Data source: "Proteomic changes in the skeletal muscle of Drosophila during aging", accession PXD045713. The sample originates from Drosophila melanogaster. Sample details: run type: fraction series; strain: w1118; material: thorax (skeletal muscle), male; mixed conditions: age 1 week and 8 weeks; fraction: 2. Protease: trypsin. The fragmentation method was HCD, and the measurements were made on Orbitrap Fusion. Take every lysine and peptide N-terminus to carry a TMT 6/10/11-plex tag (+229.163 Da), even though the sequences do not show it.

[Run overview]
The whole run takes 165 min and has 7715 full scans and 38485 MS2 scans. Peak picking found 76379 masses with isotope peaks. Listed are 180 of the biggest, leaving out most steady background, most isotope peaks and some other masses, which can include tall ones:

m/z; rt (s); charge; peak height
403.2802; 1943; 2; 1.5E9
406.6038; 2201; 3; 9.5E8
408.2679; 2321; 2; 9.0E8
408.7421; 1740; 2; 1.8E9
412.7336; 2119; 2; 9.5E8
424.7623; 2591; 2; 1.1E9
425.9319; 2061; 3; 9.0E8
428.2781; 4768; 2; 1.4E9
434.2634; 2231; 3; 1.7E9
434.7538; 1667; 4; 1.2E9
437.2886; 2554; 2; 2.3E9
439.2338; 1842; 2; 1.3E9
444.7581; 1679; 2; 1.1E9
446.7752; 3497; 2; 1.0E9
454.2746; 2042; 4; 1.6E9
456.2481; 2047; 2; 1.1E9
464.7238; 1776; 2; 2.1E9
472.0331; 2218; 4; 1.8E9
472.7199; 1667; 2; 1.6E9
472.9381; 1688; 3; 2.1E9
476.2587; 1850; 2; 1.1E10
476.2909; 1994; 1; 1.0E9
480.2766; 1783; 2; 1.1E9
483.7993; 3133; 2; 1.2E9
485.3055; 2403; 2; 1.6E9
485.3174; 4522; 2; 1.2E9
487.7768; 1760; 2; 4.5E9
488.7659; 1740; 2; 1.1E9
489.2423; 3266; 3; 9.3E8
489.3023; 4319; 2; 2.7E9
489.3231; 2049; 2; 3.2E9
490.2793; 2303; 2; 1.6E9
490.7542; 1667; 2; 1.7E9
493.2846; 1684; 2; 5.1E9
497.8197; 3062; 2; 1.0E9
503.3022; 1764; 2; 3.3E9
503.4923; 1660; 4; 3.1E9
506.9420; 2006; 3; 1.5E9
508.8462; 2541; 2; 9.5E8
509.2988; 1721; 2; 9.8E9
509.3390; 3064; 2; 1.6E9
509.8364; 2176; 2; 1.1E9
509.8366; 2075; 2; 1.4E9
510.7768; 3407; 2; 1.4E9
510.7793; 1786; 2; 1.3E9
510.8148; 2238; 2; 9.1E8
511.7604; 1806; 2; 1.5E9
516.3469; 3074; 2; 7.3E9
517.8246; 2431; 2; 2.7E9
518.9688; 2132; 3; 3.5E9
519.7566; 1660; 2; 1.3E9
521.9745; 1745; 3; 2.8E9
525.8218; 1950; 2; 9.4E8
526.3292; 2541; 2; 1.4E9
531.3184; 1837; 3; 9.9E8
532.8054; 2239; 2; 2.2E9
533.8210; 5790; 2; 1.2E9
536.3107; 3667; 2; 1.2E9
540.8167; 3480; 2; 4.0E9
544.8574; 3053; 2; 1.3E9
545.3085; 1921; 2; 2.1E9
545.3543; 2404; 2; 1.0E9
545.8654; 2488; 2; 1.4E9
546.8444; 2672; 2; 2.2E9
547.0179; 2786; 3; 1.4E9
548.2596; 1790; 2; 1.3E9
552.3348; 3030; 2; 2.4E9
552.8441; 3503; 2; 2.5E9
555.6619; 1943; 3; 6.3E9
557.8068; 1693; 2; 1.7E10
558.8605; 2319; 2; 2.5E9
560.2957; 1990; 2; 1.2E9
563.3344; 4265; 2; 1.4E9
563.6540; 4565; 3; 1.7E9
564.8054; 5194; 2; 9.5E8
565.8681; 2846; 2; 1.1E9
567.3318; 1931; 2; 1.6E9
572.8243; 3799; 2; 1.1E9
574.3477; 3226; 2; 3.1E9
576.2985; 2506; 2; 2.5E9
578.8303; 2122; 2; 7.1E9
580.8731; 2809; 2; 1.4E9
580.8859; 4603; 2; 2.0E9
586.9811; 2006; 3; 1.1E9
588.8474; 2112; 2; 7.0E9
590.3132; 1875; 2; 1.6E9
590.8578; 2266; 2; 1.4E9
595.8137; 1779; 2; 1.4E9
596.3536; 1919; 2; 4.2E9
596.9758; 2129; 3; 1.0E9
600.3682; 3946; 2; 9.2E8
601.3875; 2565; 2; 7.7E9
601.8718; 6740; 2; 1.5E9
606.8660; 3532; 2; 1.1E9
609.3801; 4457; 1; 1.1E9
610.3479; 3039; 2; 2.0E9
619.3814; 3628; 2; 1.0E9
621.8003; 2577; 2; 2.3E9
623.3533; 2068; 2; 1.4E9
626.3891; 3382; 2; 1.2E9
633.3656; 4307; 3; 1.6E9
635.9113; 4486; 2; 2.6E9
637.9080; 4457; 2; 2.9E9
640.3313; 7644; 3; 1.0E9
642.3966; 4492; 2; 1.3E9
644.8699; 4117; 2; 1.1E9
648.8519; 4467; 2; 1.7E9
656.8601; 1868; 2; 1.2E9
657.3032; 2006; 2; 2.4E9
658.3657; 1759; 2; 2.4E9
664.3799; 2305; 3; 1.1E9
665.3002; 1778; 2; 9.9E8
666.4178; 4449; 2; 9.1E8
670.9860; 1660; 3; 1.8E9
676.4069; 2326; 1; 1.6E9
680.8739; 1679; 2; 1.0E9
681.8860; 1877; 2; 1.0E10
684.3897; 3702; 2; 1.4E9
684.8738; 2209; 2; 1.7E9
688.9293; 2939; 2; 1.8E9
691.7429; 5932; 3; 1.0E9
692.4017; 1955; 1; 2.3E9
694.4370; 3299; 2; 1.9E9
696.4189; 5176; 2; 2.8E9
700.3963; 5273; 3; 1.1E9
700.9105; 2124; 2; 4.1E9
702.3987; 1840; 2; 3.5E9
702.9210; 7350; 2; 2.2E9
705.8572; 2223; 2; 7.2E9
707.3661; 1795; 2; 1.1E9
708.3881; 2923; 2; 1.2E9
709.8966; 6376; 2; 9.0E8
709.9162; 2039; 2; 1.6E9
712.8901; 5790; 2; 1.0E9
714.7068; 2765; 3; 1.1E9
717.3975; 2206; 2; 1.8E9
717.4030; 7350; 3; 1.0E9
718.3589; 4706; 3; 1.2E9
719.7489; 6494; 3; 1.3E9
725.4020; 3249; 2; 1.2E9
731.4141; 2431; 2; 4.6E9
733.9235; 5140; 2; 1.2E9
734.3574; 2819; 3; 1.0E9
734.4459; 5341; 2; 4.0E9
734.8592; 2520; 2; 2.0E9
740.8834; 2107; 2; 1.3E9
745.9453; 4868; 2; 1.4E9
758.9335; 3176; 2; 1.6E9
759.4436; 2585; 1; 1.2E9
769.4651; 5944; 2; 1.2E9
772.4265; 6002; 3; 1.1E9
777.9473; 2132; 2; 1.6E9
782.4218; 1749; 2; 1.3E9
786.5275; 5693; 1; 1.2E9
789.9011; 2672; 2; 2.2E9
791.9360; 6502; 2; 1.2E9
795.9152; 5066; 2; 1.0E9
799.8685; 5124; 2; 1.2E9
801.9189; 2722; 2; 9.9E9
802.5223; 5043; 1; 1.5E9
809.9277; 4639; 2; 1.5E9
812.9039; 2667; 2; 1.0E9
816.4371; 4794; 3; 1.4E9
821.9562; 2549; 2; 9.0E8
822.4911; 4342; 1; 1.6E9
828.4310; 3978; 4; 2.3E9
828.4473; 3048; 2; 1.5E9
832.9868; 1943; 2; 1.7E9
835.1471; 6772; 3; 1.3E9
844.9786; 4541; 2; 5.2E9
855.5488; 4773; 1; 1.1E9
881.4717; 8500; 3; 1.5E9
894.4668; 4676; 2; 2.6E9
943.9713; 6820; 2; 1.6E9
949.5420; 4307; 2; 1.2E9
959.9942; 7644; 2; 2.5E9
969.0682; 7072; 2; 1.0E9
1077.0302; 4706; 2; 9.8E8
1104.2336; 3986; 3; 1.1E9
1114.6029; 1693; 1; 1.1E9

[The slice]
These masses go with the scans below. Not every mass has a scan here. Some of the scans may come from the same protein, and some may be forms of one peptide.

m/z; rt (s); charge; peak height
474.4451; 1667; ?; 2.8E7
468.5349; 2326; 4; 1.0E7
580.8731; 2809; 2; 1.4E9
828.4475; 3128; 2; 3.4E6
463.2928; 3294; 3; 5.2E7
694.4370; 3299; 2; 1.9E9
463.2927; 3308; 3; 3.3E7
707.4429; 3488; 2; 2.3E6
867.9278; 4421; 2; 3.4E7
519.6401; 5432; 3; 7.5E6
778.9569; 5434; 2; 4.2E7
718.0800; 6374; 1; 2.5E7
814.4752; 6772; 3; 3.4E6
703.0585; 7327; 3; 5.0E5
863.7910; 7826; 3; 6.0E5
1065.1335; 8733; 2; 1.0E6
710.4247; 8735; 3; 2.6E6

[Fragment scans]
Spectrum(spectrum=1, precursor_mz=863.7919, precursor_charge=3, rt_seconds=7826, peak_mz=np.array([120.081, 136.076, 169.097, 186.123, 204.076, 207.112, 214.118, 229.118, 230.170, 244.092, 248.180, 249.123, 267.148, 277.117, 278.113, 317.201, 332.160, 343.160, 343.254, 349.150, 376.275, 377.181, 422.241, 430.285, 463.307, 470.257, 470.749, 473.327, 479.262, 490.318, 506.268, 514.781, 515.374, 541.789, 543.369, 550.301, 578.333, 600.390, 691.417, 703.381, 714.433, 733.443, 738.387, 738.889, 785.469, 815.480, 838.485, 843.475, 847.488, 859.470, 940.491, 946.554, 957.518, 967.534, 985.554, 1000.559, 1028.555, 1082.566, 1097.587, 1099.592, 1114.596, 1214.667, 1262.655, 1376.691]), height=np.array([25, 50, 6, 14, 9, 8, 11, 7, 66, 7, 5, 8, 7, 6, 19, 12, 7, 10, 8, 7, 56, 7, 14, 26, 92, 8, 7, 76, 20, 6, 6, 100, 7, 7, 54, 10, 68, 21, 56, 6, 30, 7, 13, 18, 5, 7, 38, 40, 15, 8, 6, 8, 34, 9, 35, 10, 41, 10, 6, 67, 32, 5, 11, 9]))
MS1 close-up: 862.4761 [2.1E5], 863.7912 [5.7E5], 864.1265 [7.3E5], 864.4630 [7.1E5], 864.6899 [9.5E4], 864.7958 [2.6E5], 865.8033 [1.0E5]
Candidates, best first:
- SLIGNENAAYNVEFFLDSK [confident]
Protein: Apolipophorins (apolpp, Q9V496)
Fragment annotation: 120.081 is F immonium | 136.076 is Y immonium | 186.123 is internal-NV-CO | 214.118 is internal-NV | 229.118 is internal-VE | 230.170 is tag ion | 244.092 is internal-NE | 249.123 is internal-EF-CO | 277.117 is internal-EF | 278.113 is internal-YN | 317.201 is b1 | 343.160 is internal-NVE | 349.150 is internal-AYN | 376.275 is y1 | 377.181 is internal-YNV | 430.285 is b2 | 463.307 is y2 | 515.374 is a3 | 543.369 is b3 | 578.333 is y3 | 600.390 is b4 | 691.417 is y4 | 714.433 is b5 | 815.480 is a6 | 838.485 is y5 | 843.475 is b6 | 940.491 is b7-NH3 | 957.518 is b7 | 967.534 is y6-H2O | 985.554 is y6 | 1000.559 is a8 | 1028.555 is b8 | 1082.566 is b9-NH3 | 1099.592 is b9 | 1114.596 is y7 | 1262.655 is b10 | 1376.691 is b11

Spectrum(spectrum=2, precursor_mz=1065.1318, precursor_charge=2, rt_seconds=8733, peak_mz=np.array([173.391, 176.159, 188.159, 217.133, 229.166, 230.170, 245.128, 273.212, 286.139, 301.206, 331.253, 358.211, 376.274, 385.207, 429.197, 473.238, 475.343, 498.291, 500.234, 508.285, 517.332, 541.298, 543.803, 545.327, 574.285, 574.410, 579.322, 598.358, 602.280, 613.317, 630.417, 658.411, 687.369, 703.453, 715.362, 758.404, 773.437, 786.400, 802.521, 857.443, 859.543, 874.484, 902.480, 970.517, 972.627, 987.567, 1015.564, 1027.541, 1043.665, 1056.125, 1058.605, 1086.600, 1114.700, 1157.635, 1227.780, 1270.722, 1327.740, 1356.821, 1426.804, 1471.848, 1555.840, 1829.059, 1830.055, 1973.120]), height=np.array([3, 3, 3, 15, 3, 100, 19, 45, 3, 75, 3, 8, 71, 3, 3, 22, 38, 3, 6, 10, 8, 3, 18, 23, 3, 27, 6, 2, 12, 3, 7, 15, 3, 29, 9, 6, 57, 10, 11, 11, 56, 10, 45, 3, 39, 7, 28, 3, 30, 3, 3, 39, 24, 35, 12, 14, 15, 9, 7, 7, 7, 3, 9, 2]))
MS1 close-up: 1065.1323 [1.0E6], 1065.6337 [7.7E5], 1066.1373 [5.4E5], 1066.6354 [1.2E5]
Candidates, best first:
- APFLDELAALGVEVVK [confident]
Protein: Twinfilin (twf, Q9VFM9)
Fragment annotation: 217.133 is internal-PF-CO | 230.170 is tag ion | 245.128 is internal-PF | 273.212 is a1 | 286.139 is internal-GVE | 301.206 is b1 | 358.211 is internal-PFL | 376.274 is y1 | 385.207 is internal-ELAA | 429.197 is internal-DELA | 473.238 is internal-PFLD | 475.343 is y2 | 517.332 is a3 | 545.327 is b3 | 574.410 is y3 | 602.280 is internal-PFLDE | 630.417 is a4 | 658.411 is b4 | 703.453 is y4 | 715.362 is internal-PFLDEL | 773.437 is b5 | 802.521 is y5 | 859.543 is y6 | 874.484 is a6 | 902.480 is b6 | 972.627 is y7 | 987.567 is a7 | 1015.564 is b7 | 1043.665 is y8 | 1056.125 is precursor-H2O^2+ | 1058.605 is a8 | 1086.600 is b8 | 1114.700 is y9 | 1157.635 is b9 | 1227.780 is y10 | 1270.722 is b10 | 1327.740 is b11 | 1356.821 is y11 | 1426.804 is b12 | 1471.848 is y12 | 1555.840 is b13 | 1829.059 is y15

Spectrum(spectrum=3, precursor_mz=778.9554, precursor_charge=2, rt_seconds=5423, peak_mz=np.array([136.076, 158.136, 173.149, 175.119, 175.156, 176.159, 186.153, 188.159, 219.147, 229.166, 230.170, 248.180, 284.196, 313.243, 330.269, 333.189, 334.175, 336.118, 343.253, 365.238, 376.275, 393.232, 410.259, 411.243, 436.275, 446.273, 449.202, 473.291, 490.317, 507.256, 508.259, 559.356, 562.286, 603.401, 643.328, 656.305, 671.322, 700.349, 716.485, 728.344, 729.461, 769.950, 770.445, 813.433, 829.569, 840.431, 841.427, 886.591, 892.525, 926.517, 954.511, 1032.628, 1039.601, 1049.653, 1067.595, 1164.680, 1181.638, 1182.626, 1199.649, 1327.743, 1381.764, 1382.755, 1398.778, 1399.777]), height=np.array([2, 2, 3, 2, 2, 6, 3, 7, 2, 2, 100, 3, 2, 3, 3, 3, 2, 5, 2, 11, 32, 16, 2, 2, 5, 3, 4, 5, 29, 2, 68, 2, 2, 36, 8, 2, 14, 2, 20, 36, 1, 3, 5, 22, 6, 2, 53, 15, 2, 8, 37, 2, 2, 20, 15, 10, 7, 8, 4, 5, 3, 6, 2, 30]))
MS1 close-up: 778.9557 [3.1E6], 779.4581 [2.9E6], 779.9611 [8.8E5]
Candidates, best first:
- YDYGLILNK [confident]
Protein: GH11711p (CG17093, Q9VKT1)
Fragment annotation: 136.076 is Y immonium | 230.170 is tag ion | 284.196 is internal-GLI | 334.175 is internal-YGL | 336.118 is internal-DYG | 365.238 is a1 | 376.275 is y1 | 393.232 is b1 | 449.202 is internal-DYGL | 473.291 is y2-NH3 | 490.317 is y2 | 508.259 is b2 | 603.401 is y3 | 643.328 is a3 | 671.322 is b3 | 700.349 is a4 | 716.485 is y4 | 728.344 is b4 | 769.950 is precursor-H2O^2+ | 770.445 is precursor-NH3^2+ | 813.433 is a5 | 829.569 is y5 | 841.427 is b5 | 886.591 is y6 | 926.517 is a6 | 954.511 is b6 | 1032.628 is y7-NH3 | 1039.601 is a7 | 1049.653 is y7 | 1067.595 is b7 | 1164.680 is y8 | 1181.638 is b8

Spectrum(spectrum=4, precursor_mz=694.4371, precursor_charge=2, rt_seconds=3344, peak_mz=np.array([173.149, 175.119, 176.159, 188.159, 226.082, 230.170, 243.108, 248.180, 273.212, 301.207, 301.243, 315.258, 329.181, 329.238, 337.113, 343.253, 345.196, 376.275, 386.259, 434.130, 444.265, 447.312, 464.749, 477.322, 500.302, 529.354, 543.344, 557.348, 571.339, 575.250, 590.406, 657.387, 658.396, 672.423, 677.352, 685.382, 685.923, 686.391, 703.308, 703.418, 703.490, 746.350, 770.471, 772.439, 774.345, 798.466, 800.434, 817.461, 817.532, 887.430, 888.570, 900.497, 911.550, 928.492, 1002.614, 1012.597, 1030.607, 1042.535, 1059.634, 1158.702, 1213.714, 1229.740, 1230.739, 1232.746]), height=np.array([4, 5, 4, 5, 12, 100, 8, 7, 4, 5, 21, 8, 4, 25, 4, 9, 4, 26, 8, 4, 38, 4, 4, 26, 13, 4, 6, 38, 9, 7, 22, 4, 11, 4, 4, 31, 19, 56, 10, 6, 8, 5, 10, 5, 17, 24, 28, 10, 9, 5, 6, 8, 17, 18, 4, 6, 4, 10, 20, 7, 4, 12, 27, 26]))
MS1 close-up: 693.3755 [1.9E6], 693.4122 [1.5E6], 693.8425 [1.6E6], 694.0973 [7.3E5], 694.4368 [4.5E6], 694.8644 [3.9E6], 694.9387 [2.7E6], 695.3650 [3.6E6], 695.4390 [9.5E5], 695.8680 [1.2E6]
Candidates, best first:
- VGNANIITK [confident]
Protein: Apolipophorins (apolpp, Q9V496)
Fragment annotation: 230.170 is tag ion | 243.108 is internal-GNA | 301.243 is a1 | 329.238 is b1 | 376.275 is y1 | 386.259 is b2 | 477.322 is y2 | 500.302 is b3 | 543.344 is a4 | 571.339 is b4 | 590.406 is y3 | 657.387 is a5 | 685.382 is b5 | 685.923 is precursor-NH3^2+ | 703.490 is y4 | 770.471 is a6 | 798.466 is b6 | 817.532 is y5 | 888.570 is y6 | 911.550 is b7 | 1002.614 is y7 | 1012.597 is b8 | 1059.634 is y8

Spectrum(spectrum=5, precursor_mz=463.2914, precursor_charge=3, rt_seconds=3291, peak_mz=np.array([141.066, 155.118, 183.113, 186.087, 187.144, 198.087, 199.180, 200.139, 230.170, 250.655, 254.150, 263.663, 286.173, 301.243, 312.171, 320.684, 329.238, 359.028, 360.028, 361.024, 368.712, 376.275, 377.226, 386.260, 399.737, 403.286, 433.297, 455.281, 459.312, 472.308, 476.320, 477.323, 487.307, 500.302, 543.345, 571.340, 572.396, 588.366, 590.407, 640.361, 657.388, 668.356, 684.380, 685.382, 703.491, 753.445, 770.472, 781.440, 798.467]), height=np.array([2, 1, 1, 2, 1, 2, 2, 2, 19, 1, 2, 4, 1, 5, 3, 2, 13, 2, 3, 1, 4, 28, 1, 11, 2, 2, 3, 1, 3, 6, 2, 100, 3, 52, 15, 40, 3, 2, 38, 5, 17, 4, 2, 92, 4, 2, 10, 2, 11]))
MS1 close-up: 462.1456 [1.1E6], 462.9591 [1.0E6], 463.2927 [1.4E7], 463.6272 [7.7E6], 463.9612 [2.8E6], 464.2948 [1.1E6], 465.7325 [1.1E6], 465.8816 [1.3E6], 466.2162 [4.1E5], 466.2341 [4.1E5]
The same neutral mass as scan 4, in a different charge state. The peaks in common include scan 4's b3, b4, b5, b6, y1, y2, y3 and y4.
Candidates, best first:
- VGNANIITK [confident]
Protein: Apolipophorins (apolpp, Q9V496)
Fragment annotation: 186.087 is internal-NA | 230.170 is tag ion | 301.243 is a1 | 329.238 is b1 | 376.275 is y1 | 386.260 is b2 | 459.312 is y2-H2O | 472.308 is a3 | 477.323 is y2 | 500.302 is b3 | 543.345 is a4 | 571.340 is b4 | 572.396 is y3-H2O | 590.407 is y3 | 657.388 is a5 | 668.356 is b5-NH3 | 685.382 is b5 | 703.491 is y4 | 770.472 is a6 | 781.440 is b6-NH3 | 798.467 is b6

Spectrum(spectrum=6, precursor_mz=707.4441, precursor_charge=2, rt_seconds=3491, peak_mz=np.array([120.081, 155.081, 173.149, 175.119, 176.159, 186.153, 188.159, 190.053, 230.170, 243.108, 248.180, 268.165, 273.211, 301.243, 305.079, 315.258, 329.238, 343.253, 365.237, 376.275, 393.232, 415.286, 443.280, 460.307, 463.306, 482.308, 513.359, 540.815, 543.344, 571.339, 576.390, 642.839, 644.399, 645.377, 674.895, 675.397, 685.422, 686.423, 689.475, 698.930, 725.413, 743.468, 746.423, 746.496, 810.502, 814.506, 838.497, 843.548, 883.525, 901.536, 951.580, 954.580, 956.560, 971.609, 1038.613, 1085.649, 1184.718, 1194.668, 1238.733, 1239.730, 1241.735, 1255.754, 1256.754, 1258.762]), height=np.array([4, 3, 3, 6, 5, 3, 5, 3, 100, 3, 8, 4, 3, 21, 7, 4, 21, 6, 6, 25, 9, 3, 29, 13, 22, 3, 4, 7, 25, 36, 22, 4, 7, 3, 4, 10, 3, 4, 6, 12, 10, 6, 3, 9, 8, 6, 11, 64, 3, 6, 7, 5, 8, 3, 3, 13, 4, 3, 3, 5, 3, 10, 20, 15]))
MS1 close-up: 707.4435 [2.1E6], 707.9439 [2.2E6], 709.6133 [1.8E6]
Candidates, best first:
- VNQPGILSK [confident]
Protein: Furin-like protease 2 (Fur2, P30432)
Fragment annotation: 155.081 is internal-PG | 230.170 is tag ion | 243.108 is internal-NQ | 268.165 is internal-PGI | 301.243 is a1 | 329.238 is b1 | 365.237 is y5-NH3^2+ | 376.275 is y1 | 415.286 is a2 | 443.280 is b2 | 463.306 is y2 | 543.344 is a3 | 571.339 is b3 | 576.390 is y3 | 689.475 is y4 | 698.930 is precursor-NH3^2+ | 725.413 is b5 | 746.496 is y5 | 810.502 is a6 | 838.497 is b6 | 843.548 is y6 | 951.580 is b7 | 954.580 is y7-NH3 | 971.609 is y7 | 1038.613 is b8 | 1085.649 is y8

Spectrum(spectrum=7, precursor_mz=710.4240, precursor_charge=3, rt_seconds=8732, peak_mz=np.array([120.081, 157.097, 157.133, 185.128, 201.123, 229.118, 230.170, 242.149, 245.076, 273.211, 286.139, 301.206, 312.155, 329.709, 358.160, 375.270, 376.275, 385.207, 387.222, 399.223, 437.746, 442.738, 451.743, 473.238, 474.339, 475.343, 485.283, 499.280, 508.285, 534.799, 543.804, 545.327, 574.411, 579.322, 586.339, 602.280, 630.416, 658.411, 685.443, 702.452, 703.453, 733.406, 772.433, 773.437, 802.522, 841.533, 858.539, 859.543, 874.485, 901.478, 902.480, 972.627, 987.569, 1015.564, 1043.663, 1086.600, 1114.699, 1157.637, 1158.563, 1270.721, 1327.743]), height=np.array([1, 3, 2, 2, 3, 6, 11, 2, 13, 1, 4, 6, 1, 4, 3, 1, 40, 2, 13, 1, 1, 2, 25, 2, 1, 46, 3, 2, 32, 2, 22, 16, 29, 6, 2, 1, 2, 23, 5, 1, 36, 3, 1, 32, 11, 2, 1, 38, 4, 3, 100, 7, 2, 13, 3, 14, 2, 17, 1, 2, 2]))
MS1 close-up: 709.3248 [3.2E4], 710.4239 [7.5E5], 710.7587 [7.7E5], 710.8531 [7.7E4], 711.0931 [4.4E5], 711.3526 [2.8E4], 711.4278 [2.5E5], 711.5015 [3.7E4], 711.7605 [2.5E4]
Same neutral mass as scan 2, at another charge and at about the same time. Shared peaks include that scan's y2, y3, y4, y5, y6, y7, y8 and y9.
Candidates, best first:
- APFLDELAALGVEVVK [confident]
Protein: Twinfilin (twf, Q9VFM9)
Fragment annotation: 120.081 is F immonium | 157.097 is internal-GV | 157.133 is internal-LA-CO | 185.128 is internal-LA | 201.123 is internal-LD-CO | 229.118 is internal-LD | 230.170 is tag ion | 242.149 is internal-ALG | 245.076 is internal-DE | 273.211 is a1 | 286.139 is internal-GVE | 301.206 is b1 | 358.160 is internal-LDE | 376.275 is y1 | 385.207 is internal-ELAA | 399.223 is internal-LGVE | 473.238 is internal-PFLD | 475.343 is y2 | 545.327 is b3 | 574.411 is y3 | 602.280 is internal-PFLDE | 630.416 is a4 | 658.411 is b4 | 685.443 is y4-H2O | 703.453 is y4 | 773.437 is b5 | 802.522 is y5 | 841.533 is y6-H2O | 859.543 is y6 | 874.485 is a6 | 902.480 is b6 | 972.627 is y7 | 987.569 is a7 | 1015.564 is b7 | 1043.663 is y8 | 1086.600 is b8 | 1114.699 is y9 | 1157.637 is b9 | 1270.721 is b10 | 1327.743 is b11

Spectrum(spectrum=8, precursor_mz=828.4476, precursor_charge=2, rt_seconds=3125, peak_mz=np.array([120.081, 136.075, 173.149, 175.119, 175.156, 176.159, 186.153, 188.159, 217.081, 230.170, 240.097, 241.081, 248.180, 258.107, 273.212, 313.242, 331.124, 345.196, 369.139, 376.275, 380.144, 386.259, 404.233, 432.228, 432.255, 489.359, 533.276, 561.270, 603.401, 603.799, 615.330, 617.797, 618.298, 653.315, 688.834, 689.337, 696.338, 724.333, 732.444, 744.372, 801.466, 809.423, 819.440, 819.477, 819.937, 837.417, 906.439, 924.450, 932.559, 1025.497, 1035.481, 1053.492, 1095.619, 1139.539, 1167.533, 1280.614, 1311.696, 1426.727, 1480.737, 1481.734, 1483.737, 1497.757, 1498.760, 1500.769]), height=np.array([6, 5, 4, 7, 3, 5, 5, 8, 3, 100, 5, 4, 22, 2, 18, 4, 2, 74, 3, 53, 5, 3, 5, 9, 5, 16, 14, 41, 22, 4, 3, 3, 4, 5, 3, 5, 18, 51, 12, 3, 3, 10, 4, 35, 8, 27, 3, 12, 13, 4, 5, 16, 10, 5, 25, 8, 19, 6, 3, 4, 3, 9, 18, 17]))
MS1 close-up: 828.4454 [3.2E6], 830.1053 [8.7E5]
Candidates, best first:
- DSEYISENIK [confident]
Protein: Apolipophorins (apolpp, Q9V496)
Fragment annotation: 136.075 is Y immonium | 217.081 is internal-SE | 230.170 is tag ion | 331.124 is internal-SEN | 345.196 is b1 | 376.275 is y1 | 380.144 is internal-SEY | 404.233 is a2 | 432.228 is b2 | 489.359 is y2 | 533.276 is a3 | 561.270 is b3 | 603.401 is y3 | 696.338 is a4 | 724.333 is b4 | 732.444 is y4 | 801.466 is y5-H2O | 809.423 is a5 | 819.440 is precursor-H2O^2+ | 819.477 is y5 | 819.937 is precursor-NH3^2+ | 837.417 is b5 | 906.439 is b6-H2O | 924.450 is b6 | 932.559 is y6 | 1025.497 is a7 | 1035.481 is b7-H2O | 1053.492 is b7 | 1095.619 is y7 | 1139.539 is a8 | 1167.533 is b8 | 1280.614 is b9 | 1311.696 is y9

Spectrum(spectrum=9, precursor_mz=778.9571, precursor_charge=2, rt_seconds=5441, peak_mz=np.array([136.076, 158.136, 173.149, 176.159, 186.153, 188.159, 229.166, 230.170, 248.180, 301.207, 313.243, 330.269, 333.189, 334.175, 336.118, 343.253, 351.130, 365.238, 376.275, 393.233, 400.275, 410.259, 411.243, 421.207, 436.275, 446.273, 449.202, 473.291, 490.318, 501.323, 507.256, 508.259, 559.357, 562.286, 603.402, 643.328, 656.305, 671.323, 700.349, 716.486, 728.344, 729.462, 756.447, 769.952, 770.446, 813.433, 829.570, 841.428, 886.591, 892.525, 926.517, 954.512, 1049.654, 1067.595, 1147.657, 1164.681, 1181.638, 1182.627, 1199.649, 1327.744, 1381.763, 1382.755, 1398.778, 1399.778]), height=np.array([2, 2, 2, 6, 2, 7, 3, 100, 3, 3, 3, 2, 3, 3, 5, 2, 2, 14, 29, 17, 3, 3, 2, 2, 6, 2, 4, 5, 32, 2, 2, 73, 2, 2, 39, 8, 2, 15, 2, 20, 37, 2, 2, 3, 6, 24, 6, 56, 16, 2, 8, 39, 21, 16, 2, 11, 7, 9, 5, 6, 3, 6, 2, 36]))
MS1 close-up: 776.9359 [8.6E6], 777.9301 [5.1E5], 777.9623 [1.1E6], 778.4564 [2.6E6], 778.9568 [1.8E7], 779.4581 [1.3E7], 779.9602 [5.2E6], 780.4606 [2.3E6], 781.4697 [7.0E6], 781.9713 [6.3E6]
Same precursor as scan 3 and at about the same time. The peaks in common include that scan's y1, y2, y3, y4, y5, y6, y7 and y8.
Candidates, best first:
- YDYGLILNK [confident]
Protein: GH11711p (CG17093, Q9VKT1)
Fragment annotation: 136.076 is Y immonium | 230.170 is tag ion | 334.175 is internal-YGL | 336.118 is internal-DYG | 365.238 is a1 | 376.275 is y1 | 393.233 is b1 | 449.202 is internal-DYGL | 473.291 is y2-NH3 | 490.318 is y2 | 508.259 is b2 | 603.402 is y3 | 643.328 is a3 | 671.323 is b3 | 700.349 is a4 | 716.486 is y4 | 728.344 is b4 | 769.952 is precursor-H2O^2+ | 770.446 is precursor-NH3^2+ | 813.433 is a5 | 829.570 is y5 | 841.428 is b5 | 886.591 is y6 | 926.517 is a6 | 954.512 is b6 | 1049.654 is y7 | 1067.595 is b7 | 1147.657 is y8-NH3 | 1164.681 is y8 | 1181.638 is b8

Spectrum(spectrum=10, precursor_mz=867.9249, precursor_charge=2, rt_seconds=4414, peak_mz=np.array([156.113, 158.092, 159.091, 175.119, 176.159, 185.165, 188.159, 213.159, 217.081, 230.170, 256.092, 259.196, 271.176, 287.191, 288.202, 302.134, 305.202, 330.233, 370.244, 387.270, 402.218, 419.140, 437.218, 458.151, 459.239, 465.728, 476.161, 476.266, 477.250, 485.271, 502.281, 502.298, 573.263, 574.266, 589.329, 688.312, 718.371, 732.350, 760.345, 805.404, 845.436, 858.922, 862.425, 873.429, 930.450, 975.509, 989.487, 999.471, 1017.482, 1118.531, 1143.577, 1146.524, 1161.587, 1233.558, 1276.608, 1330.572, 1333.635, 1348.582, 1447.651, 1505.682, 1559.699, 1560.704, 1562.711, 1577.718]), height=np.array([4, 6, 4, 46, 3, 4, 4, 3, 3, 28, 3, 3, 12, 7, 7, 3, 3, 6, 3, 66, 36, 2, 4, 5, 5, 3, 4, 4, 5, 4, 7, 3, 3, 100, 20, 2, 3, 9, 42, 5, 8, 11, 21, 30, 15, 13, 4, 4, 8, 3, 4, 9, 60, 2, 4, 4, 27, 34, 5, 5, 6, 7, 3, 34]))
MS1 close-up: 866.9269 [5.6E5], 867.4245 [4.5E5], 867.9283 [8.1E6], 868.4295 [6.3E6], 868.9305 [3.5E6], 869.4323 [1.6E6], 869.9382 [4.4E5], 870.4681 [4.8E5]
Candidates, best first:
- GDGDWLGSESDVLR [confident]
Protein: GH11711p (CG17093, Q9VKT1)
Fragment annotation: 158.092 is y1-NH3 | 159.091 is W immonium | 175.119 is y1 | 185.165 is internal-VL-CO | 213.159 is internal-VL | 217.081 is internal-SE | 230.170 is tag ion | 259.196 is a1 | 271.176 is y2-NH3 | 287.191 is b1 | 288.202 is y2 | 302.134 is internal-SDV | 370.244 is y3-NH3 | 387.270 is y3 | 402.218 is b2 | 419.140 is internal-SESD | 459.239 is b3 | 485.271 is y4-NH3 | 502.298 is y4 | 574.266 is b4 | 589.329 is y5 | 718.371 is y6 | 732.350 is a5 | 760.345 is b5 | 805.404 is y7 | 845.436 is a6 | 858.922 is precursor-H2O^2+ | 862.425 is y8 | 873.429 is b6 | 930.450 is b7 | 975.509 is y9 | 989.487 is a8 | 999.471 is b8-H2O | 1017.482 is b8 | 1118.531 is a9 | 1143.577 is y10-H2O | 1146.524 is b9 | 1161.587 is y10 | 1233.558 is b10 | 1276.608 is y11 | 1330.572 is b11-H2O | 1333.635 is y12 | 1348.582 is b11 | 1447.651 is b12

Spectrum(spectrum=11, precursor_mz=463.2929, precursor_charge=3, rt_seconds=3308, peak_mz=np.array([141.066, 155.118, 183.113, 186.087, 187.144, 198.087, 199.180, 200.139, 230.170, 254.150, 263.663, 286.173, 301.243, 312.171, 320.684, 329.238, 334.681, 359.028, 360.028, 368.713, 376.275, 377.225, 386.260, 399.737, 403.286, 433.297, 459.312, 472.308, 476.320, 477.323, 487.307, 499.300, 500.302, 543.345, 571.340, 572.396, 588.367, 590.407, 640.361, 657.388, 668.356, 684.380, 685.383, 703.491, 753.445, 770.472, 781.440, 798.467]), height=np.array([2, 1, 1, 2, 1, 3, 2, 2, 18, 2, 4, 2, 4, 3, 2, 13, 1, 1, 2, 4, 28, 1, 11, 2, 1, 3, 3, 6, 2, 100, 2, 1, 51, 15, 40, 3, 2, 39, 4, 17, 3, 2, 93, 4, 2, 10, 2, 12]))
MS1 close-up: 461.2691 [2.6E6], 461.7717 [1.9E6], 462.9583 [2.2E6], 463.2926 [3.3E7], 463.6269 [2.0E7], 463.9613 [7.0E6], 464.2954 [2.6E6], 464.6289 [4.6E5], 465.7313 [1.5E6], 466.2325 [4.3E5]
The same neutral mass as scan 4, in a different charge state. Recurring here: that scan's b3, b4, b5, b6, y1, y2, y3 and y4.
Candidates, best first:
- VGNANIITK [confident]
Protein: Apolipophorins (apolpp, Q9V496)
Fragment annotation: 186.087 is internal-NA | 230.170 is tag ion | 301.243 is a1 | 329.238 is b1 | 376.275 is y1 | 386.260 is b2 | 459.312 is y2-H2O | 472.308 is a3 | 477.323 is y2 | 500.302 is b3 | 543.345 is a4 | 571.340 is b4 | 572.396 is y3-H2O | 590.407 is y3 | 657.388 is a5 | 668.356 is b5-NH3 | 685.383 is b5 | 703.491 is y4 | 770.472 is a6 | 781.440 is b6-NH3 | 798.467 is b6

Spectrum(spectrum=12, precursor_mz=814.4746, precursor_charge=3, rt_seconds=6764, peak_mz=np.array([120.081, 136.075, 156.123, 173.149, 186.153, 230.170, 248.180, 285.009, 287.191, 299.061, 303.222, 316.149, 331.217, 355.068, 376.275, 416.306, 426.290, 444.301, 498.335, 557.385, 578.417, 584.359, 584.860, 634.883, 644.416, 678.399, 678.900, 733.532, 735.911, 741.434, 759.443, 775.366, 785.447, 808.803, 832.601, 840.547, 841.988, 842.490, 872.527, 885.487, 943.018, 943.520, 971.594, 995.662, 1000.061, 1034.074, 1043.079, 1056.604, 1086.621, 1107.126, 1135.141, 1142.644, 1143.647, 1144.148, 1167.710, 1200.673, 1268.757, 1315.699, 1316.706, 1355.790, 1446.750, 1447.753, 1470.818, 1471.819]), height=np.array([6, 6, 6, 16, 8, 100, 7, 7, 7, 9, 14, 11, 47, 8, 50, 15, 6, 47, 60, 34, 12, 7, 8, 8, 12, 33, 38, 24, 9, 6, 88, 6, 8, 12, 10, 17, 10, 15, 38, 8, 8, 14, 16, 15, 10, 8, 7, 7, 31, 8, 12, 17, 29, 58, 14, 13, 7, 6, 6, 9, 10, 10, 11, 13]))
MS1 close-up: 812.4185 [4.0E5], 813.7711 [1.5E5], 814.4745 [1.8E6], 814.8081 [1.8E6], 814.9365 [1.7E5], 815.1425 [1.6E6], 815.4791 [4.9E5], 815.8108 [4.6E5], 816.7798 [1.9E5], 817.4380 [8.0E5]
Candidates, best first:
- TILSDLVDSTGDYVKK [confident]
Protein: Apolipophorins (apolpp, Q9V496)
Fragment annotation: 136.075 is Y immonium | 230.170 is tag ion | 303.222 is a1 | 316.149 is internal-LSD | 331.217 is b1 | 376.275 is y1 | 416.306 is a2 | 426.290 is b2-H2O | 444.301 is b2 | 498.335 is y4^2+ | 557.385 is b3 | 584.359 is y6^2+ | 584.860 is y6^2+ isotope | 634.883 is y7^2+ | 644.416 is b4 | 678.399 is y8^2+ | 678.900 is y8^2+ isotope | 733.532 is y2 | 735.911 is y9^2+ | 741.434 is b5-H2O | 759.443 is b5 | 785.447 is y10^2+ | 808.803 is precursor-NH3^3+ | 832.601 is y3 | 841.988 is y11^2+ | 842.490 is y11^2+ isotope | 872.527 is b6 | 943.018 is y13^2+ | 943.520 is y13^2+ isotope | 971.594 is b7 | 995.662 is y4 | 1086.621 is b8 | 1167.710 is y6 | 1268.757 is y7 | 1355.790 is y8 | 1446.750 is b12 | 1447.753 is b12 isotope | 1470.818 is y9 | 1471.819 is y9 isotope

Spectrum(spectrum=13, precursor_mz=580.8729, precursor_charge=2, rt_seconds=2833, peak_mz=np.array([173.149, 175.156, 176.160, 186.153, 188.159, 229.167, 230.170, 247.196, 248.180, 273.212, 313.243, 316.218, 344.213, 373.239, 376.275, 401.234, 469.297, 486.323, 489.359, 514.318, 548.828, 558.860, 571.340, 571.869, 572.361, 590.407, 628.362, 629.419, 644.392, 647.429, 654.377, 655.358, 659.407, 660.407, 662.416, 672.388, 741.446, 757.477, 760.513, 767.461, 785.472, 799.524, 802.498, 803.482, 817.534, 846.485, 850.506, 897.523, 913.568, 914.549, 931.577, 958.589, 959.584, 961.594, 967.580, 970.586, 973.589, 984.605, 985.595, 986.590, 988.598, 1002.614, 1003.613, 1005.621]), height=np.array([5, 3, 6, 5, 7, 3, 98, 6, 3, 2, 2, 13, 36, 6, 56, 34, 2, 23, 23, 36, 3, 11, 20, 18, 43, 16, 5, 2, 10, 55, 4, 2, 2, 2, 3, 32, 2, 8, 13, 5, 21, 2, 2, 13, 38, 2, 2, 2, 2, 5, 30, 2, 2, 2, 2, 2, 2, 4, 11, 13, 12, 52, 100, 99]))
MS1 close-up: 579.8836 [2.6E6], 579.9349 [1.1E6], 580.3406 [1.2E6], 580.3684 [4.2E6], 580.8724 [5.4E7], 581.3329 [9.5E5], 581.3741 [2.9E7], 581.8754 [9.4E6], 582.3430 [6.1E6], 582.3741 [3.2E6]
Candidates, best first:
- NGLGTLK [confident]
Protein: Apolipophorins (apolpp, Q9V496)
Fragment annotation: 230.170 is tag ion | 316.218 is a1 | 344.213 is b1 | 373.239 is a2 | 376.275 is y1 | 401.234 is b2 | 486.323 is a3 | 489.359 is y2 | 514.318 is b3 | 571.340 is b4 | 571.869 is precursor-H2O^2+ | 572.361 is precursor-NH3^2+ | 590.407 is y3 | 629.419 is y4-H2O | 644.392 is a5 | 647.429 is y4 | 654.377 is b5-H2O | 655.358 is b5-NH3 | 672.388 is b5 | 757.477 is a6 | 760.513 is y5 | 767.461 is b6-H2O | 785.472 is b6 | 799.524 is y6-H2O | 817.534 is y6

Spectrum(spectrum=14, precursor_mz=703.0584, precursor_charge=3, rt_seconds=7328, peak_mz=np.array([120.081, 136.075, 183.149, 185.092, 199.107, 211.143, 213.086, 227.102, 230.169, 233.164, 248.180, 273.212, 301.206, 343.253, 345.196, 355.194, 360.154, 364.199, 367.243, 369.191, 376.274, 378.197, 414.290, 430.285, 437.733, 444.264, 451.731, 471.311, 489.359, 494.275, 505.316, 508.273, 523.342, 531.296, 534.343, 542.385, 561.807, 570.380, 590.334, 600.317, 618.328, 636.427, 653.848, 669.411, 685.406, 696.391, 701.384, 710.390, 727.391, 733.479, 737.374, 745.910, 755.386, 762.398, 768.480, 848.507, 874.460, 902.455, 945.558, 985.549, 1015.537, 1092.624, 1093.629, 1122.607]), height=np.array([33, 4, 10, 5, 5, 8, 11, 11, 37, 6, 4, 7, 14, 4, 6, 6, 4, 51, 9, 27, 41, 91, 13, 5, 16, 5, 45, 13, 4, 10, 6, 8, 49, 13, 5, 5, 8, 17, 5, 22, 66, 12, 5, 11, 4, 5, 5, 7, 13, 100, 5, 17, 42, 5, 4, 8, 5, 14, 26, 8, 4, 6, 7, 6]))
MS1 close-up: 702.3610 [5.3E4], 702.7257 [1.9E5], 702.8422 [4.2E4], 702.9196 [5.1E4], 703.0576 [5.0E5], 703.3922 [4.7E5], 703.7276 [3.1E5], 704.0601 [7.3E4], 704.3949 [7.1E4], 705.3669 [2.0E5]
Candidates, best first:
- DVSSHFIFPDPLFK [confident]
Protein: Furin-like protease 2 (Fur2, P30432)
Fragment annotation: 120.081 is F immonium | 183.149 is internal-PL-CO | 185.092 is internal-PD-CO | 211.143 is internal-PL | 213.086 is internal-PD | 230.169 is tag ion | 345.196 is b1 | 360.154 is internal-FPD | 367.243 is y4^2+ | 369.191 is b5-H2O^2+ | 376.274 is y1 | 378.197 is b5^2+ | 444.264 is b2 | 451.731 is b6^2+ | 508.273 is b7^2+ | 523.342 is y2 | 531.296 is b3 | 590.334 is a4 | 600.317 is b4-H2O | 618.328 is b4 | 636.427 is y3 | 727.391 is a5 | 733.479 is y4 | 737.374 is b5-H2O | 755.386 is b5 | 848.507 is y5 | 874.460 is a6 | 902.455 is b6 | 945.558 is y6 | 1015.537 is b7 | 1092.624 is y7 | 1093.629 is y7 isotope

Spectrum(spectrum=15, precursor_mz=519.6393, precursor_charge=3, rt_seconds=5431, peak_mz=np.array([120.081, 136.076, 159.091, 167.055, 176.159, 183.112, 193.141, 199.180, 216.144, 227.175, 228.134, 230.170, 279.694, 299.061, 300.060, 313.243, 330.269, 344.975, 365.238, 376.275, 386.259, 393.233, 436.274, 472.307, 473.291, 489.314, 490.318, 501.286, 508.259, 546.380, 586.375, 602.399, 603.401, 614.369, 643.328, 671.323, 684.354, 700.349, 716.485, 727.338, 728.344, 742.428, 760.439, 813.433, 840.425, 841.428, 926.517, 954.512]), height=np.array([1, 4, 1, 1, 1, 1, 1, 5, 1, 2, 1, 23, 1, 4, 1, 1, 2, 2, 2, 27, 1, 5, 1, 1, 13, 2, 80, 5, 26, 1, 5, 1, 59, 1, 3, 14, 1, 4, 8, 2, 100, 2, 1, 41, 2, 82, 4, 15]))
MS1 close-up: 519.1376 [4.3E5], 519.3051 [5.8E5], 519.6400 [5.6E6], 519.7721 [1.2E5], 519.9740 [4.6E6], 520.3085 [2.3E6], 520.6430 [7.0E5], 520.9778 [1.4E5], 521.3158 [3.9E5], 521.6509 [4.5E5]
Same neutral mass as scan 3, in a different charge state and at about the same time. Shared peaks include scan 3's b3, b4, b5, b6, y1, y2, y3 and y4.
Candidates, best first:
- YDYGLILNK [confident]
Protein: GH11711p (CG17093, Q9VKT1)
Fragment annotation: 136.076 is Y immonium | 199.180 is internal-LI-CO | 227.175 is internal-LI | 228.134 is internal-LN | 230.170 is tag ion | 365.238 is a1 | 376.275 is y1 | 393.233 is b1 | 472.307 is y2-H2O | 473.291 is y2-NH3 | 490.318 is y2 | 508.259 is b2 | 586.375 is y3-NH3 | 603.401 is y3 | 643.328 is a3 | 671.323 is b3 | 700.349 is a4 | 716.485 is y4 | 728.344 is b4 | 813.433 is a5 | 841.428 is b5 | 926.517 is a6 | 954.512 is b6

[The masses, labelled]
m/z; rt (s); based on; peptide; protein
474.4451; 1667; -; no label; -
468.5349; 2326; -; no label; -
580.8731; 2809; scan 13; NGLGTLK; apolpp
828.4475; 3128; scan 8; DSEYISENIK; apolpp
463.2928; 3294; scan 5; VGNANIITK; apolpp
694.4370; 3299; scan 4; VGNANIITK; apolpp
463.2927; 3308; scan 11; VGNANIITK; apolpp
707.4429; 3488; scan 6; VNQPGILSK; Fur2
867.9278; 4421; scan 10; GDGDWLGSESDVLR; GH11711p (Q9VKT1)
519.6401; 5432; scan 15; YDYGLILNK; GH11711p (Q9VKT1)
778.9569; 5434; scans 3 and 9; YDYGLILNK; GH11711p (Q9VKT1)
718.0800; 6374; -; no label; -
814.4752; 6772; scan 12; TILSDLVDSTGDYVKK; apolpp
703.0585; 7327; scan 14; DVSSHFIFPDPLFK; Fur2
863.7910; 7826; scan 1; SLIGNENAAYNVEFFLDSK; apolpp
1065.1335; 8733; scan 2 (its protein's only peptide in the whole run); APFLDELAALGVEVVK; twf (rests on one peptide)
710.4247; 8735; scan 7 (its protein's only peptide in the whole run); APFLDELAALGVEVVK; twf (rests on one peptide)

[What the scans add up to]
- Scans 1, 4, 5, 8, 11, 12 and 13: 5 peptides of Apolipophorins (apolpp, Q9V496). These scans cover residues 177-185, 303-318, 1712-1730, 2029-2035 and 2434-2443 of its 3351 residues.
- Scans 3, 9, 10 and 15: 2 peptides of GH11711p (CG17093, Q9VKT1). These scans cover residues 982-990 and 1015-1028 of its 1073 residues.
- Scans 6 and 14: 2 peptides of Furin-like protease 2 (Fur2, P30432). These scans cover residues 368-381 and 833-841 of its 1679 residues.